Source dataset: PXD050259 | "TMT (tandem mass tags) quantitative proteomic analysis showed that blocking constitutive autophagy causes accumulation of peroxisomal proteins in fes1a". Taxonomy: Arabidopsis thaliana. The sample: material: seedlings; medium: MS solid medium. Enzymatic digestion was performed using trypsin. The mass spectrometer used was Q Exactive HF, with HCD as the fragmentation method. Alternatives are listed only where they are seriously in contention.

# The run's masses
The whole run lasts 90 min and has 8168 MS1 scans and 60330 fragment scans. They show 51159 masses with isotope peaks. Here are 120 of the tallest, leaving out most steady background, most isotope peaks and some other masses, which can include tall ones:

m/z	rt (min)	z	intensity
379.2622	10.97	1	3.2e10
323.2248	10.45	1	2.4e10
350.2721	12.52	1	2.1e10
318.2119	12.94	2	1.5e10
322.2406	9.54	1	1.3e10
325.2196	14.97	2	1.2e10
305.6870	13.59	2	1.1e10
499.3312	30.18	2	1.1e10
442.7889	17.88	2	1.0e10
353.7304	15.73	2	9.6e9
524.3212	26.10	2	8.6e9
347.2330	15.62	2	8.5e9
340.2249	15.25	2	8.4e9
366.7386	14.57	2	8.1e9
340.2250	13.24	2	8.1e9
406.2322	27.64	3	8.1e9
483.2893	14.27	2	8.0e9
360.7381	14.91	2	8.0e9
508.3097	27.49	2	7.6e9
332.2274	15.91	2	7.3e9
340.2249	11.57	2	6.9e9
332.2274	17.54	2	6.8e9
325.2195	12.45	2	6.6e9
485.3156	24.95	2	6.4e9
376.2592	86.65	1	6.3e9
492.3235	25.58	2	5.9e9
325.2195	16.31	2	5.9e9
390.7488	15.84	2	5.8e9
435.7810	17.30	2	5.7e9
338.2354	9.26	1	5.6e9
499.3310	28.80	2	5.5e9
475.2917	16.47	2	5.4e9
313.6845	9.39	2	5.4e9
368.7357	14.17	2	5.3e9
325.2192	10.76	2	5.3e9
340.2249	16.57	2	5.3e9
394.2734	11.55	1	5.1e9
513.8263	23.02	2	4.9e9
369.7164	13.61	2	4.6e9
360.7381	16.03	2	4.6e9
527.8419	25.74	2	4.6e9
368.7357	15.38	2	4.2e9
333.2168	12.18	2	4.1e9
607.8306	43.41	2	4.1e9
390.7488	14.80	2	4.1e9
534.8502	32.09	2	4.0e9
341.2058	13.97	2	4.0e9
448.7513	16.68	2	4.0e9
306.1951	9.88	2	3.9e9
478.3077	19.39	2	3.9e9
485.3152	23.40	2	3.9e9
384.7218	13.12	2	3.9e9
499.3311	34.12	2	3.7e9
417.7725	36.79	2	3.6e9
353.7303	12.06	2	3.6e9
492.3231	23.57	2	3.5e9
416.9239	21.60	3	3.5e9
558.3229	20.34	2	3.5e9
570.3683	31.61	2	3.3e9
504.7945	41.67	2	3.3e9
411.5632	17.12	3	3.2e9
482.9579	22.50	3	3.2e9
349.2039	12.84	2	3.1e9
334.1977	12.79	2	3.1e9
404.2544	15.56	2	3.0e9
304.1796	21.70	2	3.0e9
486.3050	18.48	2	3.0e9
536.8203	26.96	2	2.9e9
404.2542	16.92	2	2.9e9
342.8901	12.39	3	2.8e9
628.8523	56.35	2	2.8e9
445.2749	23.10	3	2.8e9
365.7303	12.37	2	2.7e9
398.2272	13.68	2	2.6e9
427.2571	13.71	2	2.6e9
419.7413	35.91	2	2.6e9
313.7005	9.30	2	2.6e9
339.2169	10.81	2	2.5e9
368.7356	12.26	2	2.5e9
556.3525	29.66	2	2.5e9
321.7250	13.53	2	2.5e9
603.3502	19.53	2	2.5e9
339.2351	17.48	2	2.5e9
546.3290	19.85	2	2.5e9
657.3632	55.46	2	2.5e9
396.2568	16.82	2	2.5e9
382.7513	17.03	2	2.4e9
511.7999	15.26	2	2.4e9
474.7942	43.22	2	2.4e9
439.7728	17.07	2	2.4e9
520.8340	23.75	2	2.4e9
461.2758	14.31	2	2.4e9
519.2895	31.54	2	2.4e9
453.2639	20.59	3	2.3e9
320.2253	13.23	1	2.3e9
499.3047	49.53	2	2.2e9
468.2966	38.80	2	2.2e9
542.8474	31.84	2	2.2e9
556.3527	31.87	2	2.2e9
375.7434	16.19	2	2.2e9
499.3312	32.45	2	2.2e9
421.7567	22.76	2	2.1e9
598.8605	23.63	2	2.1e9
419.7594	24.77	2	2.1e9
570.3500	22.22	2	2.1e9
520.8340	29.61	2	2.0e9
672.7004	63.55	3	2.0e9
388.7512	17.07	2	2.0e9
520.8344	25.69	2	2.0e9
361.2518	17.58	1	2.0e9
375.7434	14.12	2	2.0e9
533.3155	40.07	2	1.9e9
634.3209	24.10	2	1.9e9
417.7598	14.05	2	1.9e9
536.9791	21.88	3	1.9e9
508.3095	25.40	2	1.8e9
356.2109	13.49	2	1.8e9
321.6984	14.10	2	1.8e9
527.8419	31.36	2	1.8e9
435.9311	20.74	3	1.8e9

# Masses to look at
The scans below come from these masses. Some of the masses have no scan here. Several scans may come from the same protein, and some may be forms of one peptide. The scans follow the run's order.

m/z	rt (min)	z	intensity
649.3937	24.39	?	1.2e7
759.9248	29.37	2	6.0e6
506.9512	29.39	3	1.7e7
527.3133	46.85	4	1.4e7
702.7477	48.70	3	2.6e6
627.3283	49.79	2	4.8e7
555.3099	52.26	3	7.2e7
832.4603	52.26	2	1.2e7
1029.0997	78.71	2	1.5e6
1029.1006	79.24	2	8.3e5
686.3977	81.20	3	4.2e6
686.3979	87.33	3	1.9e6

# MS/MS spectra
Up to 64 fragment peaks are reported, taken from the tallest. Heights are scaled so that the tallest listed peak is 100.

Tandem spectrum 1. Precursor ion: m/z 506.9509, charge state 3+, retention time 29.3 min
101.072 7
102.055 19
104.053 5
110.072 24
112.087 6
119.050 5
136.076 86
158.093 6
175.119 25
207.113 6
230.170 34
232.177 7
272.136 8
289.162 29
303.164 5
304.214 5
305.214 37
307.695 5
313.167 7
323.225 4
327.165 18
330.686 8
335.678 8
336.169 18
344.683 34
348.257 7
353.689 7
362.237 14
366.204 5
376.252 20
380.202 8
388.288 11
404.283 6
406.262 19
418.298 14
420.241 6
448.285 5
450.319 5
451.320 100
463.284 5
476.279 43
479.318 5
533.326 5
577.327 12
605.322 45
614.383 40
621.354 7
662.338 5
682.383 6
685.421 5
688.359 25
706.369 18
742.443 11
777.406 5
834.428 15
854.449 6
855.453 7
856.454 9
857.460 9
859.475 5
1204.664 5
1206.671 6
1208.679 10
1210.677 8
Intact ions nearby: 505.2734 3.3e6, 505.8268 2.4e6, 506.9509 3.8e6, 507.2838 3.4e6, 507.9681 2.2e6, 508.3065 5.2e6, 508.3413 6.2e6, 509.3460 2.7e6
Leading candidate: (+304.21)-GNETAGAYK(+304.21)
Probability correct: 99%
Source protein: Transketolase-1, chloroplastic (TKL-1, Q8RWV0) (or a close relative)
Assignments:
ion	m/z
E immonium	102.06
Y immonium	136.08
cleaved tag	305.21
y2²⁺	307.70
b1	362.24
a2	448.29
y1	451.32
b2	476.28
a3	577.33
b3	605.32
y2	614.38
y3	685.42
b4-H2O	688.36
b4	706.37
y4	742.44
b5	777.41
b6	834.43

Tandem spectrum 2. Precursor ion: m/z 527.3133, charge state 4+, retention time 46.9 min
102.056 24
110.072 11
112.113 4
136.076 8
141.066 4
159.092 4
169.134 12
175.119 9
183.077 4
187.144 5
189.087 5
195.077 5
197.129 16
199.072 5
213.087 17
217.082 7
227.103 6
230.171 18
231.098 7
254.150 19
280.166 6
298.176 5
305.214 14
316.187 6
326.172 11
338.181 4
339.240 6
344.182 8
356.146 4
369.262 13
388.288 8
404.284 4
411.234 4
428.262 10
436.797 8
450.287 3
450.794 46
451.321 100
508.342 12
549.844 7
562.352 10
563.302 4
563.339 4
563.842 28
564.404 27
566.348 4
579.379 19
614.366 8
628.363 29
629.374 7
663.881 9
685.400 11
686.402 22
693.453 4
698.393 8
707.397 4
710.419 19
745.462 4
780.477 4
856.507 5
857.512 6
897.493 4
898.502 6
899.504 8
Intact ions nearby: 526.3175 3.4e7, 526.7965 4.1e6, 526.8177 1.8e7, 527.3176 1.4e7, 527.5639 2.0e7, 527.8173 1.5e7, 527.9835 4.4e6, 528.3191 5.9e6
Leading candidate: (+304.21)-K(+304.21)YPEEASELK(+304.21)
Probability correct: 99%
Source protein: Transketolase-1, chloroplastic (TKL-1, Q8RWV0)
Assignments:
ion	m/z
E immonium	102.06
Y immonium	136.08
cleaved tag	305.21
int PEE	356.15
b1²⁺	369.26
b2²⁺	450.79
y1	451.32
b4²⁺	563.84
y2	564.40
b5²⁺	628.36
b6²⁺	663.88
y3	693.45
b7-H2O²⁺	698.39
b7²⁺	707.40
y4	780.48

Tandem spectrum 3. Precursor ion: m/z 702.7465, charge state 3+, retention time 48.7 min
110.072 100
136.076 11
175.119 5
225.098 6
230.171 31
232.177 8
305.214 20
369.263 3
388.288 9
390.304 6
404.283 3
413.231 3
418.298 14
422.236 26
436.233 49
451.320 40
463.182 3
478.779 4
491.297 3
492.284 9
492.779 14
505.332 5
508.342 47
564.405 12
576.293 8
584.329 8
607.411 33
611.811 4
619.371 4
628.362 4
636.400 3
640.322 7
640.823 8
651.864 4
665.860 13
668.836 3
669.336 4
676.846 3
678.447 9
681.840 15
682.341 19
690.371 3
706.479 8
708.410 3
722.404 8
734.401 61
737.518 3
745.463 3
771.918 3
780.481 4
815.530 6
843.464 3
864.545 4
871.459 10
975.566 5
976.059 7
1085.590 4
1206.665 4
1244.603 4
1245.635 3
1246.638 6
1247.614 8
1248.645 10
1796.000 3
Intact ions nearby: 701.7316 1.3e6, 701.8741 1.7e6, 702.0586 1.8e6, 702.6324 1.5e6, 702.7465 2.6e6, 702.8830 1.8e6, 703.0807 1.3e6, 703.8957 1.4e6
The same neutral mass as scan 2, in a different charge state, but 2 min later. Recurring here: scan 2's b1²⁺, b5²⁺, y1, y2 and y4.
Leading candidate: (+304.21)-K(+304.21)YPEEASELK(+304.21)
Probability correct: 90%
Source protein: Transketolase-1, chloroplastic (TKL-1, Q8RWV0)
Assignments:
ion	m/z
Y immonium	136.08
cleaved tag	305.21
b1²⁺	369.26
y1	451.32
y2	564.41
b5²⁺	628.36
y9-NH3²⁺	676.85
b1	737.52
b8²⁺	771.92
y4	780.48
y8	1206.67

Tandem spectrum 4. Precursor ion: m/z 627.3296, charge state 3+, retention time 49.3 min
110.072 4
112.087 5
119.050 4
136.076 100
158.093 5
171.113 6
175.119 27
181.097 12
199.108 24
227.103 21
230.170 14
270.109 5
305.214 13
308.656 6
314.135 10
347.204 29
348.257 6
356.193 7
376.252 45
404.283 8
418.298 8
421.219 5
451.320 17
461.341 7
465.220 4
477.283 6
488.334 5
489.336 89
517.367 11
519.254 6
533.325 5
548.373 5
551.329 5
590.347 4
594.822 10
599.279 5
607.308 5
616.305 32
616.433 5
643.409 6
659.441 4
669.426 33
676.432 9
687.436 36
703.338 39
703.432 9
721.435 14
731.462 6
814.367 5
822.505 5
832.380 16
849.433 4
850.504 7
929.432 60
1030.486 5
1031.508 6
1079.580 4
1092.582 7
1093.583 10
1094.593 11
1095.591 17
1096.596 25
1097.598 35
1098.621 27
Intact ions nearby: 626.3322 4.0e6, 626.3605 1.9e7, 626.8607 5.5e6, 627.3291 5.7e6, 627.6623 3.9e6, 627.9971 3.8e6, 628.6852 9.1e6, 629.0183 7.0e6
Leading candidate: (+304.21)-ALPTYTPESPGDATR
Probability correct: 99%
Source protein: Transketolase-1, chloroplastic (TKL-1, Q8RWV0)
Assignments:
ion	m/z
R-NH3 immonium	112.09
Y immonium	136.08
y1-NH3	158.09
int PT-CO	171.11
y1	175.12
int PT-H2O	181.10
int PT	199.11
int PE	227.10
int PGD	270.11
cleaved tag	305.21
y6²⁺	308.66
int PES	314.14
y3	347.20
a1	348.26
b1	376.25
a2	461.34
y9²⁺	465.22
b2	489.34
y5	519.25
y6-NH3	599.28
y6	616.31
a4	659.44
b4-H2O	669.43
b4	687.44
y7	703.34
y8-H2O	814.37
a5	822.51
y8	832.38
b5	850.50
y9	929.43
y10	1030.49

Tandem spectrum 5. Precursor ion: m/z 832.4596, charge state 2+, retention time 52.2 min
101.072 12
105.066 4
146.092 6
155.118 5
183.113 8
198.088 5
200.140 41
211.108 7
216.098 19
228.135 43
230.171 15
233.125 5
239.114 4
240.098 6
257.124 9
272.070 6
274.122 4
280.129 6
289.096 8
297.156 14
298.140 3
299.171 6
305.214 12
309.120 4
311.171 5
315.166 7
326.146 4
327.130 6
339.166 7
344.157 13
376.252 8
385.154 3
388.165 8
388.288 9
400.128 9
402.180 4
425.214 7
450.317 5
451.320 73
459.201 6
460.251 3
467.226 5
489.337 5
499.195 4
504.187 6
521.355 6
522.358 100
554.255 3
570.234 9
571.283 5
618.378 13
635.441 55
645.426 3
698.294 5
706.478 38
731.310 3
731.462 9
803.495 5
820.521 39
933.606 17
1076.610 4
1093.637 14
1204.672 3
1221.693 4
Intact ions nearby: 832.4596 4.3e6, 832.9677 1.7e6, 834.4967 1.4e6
Leading candidate: NLSQQC(+57.02)LNALAK(+304.21)
Probability correct: 99%
Source protein: Transketolase-1, chloroplastic (TKL-1, Q8RWV0) (or a close relative)
Assignments:
ion	m/z
Q immonium	101.07
int SQ-H2O	198.09
a2	200.14
b2-NH3	211.11
int SQ	216.10
b2	228.14
int QQ	257.12
int C(+57.02)L	274.12
int QC(+57.02)	289.10
b3-H2O	297.16
b3-NH3	298.14
int LNA	299.17
cleaved tag	305.21
b3	315.17
int SQQ-H2O	326.15
int SQQ	344.16
int C(+57.02)LN	388.17
int QC(+57.02)L	402.18
b4-H2O	425.21
y1	451.32
int C(+57.02)LNA	459.20
int SQQC(+57.02)	504.19
y2	522.36
b5-NH3	554.26
b5	571.28
y3	635.44
y4	706.48
b6	731.31
y5-NH3	803.50
y5	820.52
y6	933.61
y7-NH3	1076.61
y7	1093.64
y8-NH3	1204.67
y8	1221.69

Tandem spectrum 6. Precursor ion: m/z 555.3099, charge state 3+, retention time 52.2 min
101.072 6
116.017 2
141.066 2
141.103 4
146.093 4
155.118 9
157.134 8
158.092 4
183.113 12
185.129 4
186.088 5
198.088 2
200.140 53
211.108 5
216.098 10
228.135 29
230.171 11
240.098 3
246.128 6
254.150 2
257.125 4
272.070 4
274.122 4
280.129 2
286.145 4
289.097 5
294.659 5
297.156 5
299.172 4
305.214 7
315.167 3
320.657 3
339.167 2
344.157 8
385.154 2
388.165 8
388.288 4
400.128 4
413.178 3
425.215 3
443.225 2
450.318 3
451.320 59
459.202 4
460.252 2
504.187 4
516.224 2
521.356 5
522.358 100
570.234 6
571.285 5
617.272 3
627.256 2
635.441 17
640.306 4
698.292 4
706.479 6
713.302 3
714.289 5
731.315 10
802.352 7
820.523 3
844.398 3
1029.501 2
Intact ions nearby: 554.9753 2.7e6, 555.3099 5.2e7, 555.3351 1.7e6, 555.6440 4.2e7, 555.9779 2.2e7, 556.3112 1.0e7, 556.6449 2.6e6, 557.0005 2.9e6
The same neutral mass as scan 5, at another charge and at about the same time. Recurring here: that scan's b3, b5, b6, y1, y2, y3, y4 and y5.
Leading candidate: NLSQQC(+57.02)LNALAK(+304.21)
Probability correct: 99%
Source protein: Transketolase-1, chloroplastic (TKL-1, Q8RWV0) (or a close relative)
Assignments:
ion	m/z
Q immonium	101.07
int AL-CO	157.13
int NA-CO	158.09
int AL	185.13
int NA	186.09
int SQ-H2O	198.09
a2	200.14
b2-NH3	211.11
int SQ	216.10
b2	228.14
int C(+57.02)L-CO	246.13
int QQ	257.13
int C(+57.02)L	274.12
int QC(+57.02)	289.10
b3-H2O	297.16
int LNA	299.17
cleaved tag	305.21
b3	315.17
int SQQ	344.16
int C(+57.02)LN	388.17
b4-H2O	425.22
b4	443.23
y1	451.32
int C(+57.02)LNA	459.20
int SQQC(+57.02)	504.19
int QC(+57.02)LN	516.22
y2	522.36
b5	571.29
y3	635.44
y4	706.48
b6-H2O	713.30
b6-NH3	714.29
b6	731.32
y5	820.52
b7	844.40

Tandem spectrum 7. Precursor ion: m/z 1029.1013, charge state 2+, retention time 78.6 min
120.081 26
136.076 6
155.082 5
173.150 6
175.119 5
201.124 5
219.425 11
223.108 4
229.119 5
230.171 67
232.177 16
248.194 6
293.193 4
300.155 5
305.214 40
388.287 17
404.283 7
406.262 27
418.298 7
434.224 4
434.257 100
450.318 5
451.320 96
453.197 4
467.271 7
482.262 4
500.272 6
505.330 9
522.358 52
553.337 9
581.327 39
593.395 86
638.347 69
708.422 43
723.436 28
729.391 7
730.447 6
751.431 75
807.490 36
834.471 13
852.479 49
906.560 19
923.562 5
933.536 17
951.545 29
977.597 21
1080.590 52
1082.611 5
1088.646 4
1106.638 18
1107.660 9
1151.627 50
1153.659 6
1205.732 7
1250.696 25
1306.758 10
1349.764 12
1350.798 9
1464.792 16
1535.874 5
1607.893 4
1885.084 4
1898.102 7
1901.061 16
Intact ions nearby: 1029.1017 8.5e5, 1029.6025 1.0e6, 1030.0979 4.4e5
Leading candidate: (+304.21)-EFGITVEAVVDAAK(+304.21)
Probability correct: 90%
Source protein: Transketolase-1, chloroplastic (TKL-1, Q8RWV0)
Assignments:
ion	m/z
F immonium	120.08
int TV	201.12
int VE	229.12
int VEA	300.16
cleaved tag	305.21
a1	406.26
b1	434.26
y1	451.32
y2-NH3	505.33
y2	522.36
b2	581.33
y3	593.40
b3	638.35
y4	708.42
a4	723.44
b4	751.43
y5	807.49
b5-H2O	834.47
b5	852.48
y6	906.56
b6-H2O	933.54
b6	951.55
y7	977.60
b7	1080.59
y8	1106.64
b8	1151.63
b9	1250.70
y10	1306.76
b10	1349.76
b11	1464.79

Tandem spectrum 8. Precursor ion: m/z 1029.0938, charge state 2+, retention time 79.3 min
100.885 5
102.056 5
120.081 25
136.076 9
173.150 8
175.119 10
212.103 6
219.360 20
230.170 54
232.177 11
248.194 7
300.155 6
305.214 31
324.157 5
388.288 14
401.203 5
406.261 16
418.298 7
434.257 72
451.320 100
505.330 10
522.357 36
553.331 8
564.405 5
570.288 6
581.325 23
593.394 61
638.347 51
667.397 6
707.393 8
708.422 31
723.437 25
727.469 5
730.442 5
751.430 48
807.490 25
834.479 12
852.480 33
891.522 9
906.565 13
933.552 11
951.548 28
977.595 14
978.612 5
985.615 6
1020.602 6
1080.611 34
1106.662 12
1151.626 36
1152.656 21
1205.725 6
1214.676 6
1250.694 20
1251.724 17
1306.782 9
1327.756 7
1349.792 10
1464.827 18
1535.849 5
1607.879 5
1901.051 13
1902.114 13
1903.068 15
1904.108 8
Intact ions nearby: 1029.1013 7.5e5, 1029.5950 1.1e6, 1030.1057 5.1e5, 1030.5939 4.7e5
The same precursor as scan 7. Shared peaks include that scan's b9, y1, y2, y3, y4, y5, y6 and y7.
Leading candidate: (+304.21)-EFGITVEAVVDAAK(+304.21)
Probability correct: 99%
Source protein: Transketolase-1, chloroplastic (TKL-1, Q8RWV0)
Assignments:
ion	m/z
E immonium	102.06
F immonium	120.08
int VEA	300.16
cleaved tag	305.21
int TVEA	401.20
a1	406.26
b1	434.26
y1	451.32
y2-NH3	505.33
y2	522.36
a2	553.33
b2	581.33
y3	593.39
b3	638.35
y4	708.42
a4	723.44
b4	751.43
y5	807.49
b5	852.48
y6	906.57
b6	951.55
y7	977.60
b8	1151.63
b9	1250.69

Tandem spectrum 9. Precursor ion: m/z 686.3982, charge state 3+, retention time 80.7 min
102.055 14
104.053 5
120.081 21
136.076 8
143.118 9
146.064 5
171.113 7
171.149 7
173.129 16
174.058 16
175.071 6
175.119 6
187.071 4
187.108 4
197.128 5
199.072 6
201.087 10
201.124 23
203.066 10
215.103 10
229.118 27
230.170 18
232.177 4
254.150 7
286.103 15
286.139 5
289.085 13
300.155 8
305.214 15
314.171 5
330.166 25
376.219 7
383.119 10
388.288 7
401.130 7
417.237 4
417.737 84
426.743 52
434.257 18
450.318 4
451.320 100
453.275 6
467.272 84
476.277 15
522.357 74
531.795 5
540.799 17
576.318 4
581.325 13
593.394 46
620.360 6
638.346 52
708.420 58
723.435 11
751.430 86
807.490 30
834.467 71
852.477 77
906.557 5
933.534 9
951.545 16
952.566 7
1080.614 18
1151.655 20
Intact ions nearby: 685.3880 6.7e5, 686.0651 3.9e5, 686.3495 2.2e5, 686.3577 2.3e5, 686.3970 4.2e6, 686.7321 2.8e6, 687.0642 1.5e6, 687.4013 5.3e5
Same neutral mass as scan 8, at another charge. The peaks in common include scan 8's b5, b6, y1, y2, y3, y4, y5 and y6.
Leading candidate: (+304.21)-EFGITVEAVVDAAK(+304.21)
Probability correct: 99%
Source protein: Transketolase-1, chloroplastic (TKL-1, Q8RWV0)
Assignments:
ion	m/z
E immonium	102.06
F immonium	120.08
int GI-CO	143.12
int GI	171.11
int TV-CO	173.13
int DA	187.07
int VD-CO	187.11
int EA	201.09
int TV	201.12
int VD	215.10
int VE	229.12
int VDA	286.14
int VEA	300.16
cleaved tag	305.21
int VVD	314.17
int TVE	330.17
b1	434.26
y1	451.32
y2	522.36
b2	581.33
y3	593.39
b3	638.35
y4	708.42
a4	723.44
b4	751.43
y5	807.49
b5-H2O	834.47
b5	852.48
y6	906.56
b6-H2O	933.53
b6	951.55

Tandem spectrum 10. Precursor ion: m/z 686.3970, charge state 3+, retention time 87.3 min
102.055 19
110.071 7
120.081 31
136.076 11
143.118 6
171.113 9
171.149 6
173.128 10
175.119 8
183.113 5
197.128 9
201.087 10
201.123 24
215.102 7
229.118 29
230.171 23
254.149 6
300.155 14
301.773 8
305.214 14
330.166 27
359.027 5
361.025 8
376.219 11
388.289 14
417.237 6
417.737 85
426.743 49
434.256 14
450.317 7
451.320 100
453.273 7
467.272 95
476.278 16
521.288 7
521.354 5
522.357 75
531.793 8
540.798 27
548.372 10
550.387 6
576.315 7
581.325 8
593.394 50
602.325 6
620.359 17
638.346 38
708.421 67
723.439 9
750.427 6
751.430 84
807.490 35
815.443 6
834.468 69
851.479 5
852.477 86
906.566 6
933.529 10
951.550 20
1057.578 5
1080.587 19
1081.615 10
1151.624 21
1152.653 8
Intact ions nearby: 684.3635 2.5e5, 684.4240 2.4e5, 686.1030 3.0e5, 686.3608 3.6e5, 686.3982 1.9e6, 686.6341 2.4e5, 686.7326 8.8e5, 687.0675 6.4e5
The same precursor as scan 9, but 7 min later. The peaks in common include that scan's b5, b6, y1, y2, y3, y4, y5 and y6.
Leading candidate: (+304.21)-EFGITVEAVVDAAK(+304.21)
Probability correct: 99%
Source protein: Transketolase-1, chloroplastic (TKL-1, Q8RWV0)
Assignments:
ion	m/z
E immonium	102.06
F immonium	120.08
int GI-CO	143.12
int GI	171.11
int TV-CO	173.13
int TV-H2O	183.11
int EA	201.09
int TV	201.12
int VD	215.10
int VE	229.12
int VEA	300.16
cleaved tag	305.21
int TVE	330.17
b1	434.26
y1	451.32
y2	522.36
b2	581.33
y3	593.39
b3	638.35
y4	708.42
a4	723.44
b4	751.43
y5	807.49
b5-H2O	834.47
b5	852.48
y6	906.57
b6-H2O	933.53
b6	951.55
b7	1080.59
b8	1151.62

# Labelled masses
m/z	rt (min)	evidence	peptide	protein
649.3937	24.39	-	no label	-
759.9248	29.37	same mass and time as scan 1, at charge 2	(+304.21)-GNETAGAYK(+304.21)	TKL-1 (or a close relative)
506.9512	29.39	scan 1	(+304.21)-GNETAGAYK(+304.21)	TKL-1 (or a close relative)
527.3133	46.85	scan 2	(+304.21)-K(+304.21)YPEEASELK(+304.21)	TKL-1
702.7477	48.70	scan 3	(+304.21)-K(+304.21)YPEEASELK(+304.21)	TKL-1
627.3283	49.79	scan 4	(+304.21)-ALPTYTPESPGDATR	TKL-1
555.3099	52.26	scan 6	NLSQQC(+57.02)LNALAK(+304.21)	TKL-1 (or a close relative)
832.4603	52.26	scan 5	NLSQQC(+57.02)LNALAK(+304.21)	TKL-1 (or a close relative)
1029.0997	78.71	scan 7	(+304.21)-EFGITVEAVVDAAK(+304.21)	TKL-1
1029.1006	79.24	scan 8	(+304.21)-EFGITVEAVVDAAK(+304.21)	TKL-1
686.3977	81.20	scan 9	(+304.21)-EFGITVEAVVDAAK(+304.21)	TKL-1
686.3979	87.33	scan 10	(+304.21)-EFGITVEAVVDAAK(+304.21)	TKL-1

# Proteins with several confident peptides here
- Scans 1, 2, 3, 4, 5, 6, 7, 8, 9 and 10: 5 peptides of Transketolase-1, chloroplastic (TKL-1, Q8RWV0). These scans cover residues 397-406, 420-446, 574-582 and 725-738 of its 741 residues. 2 of the peptides could also come from a close relative.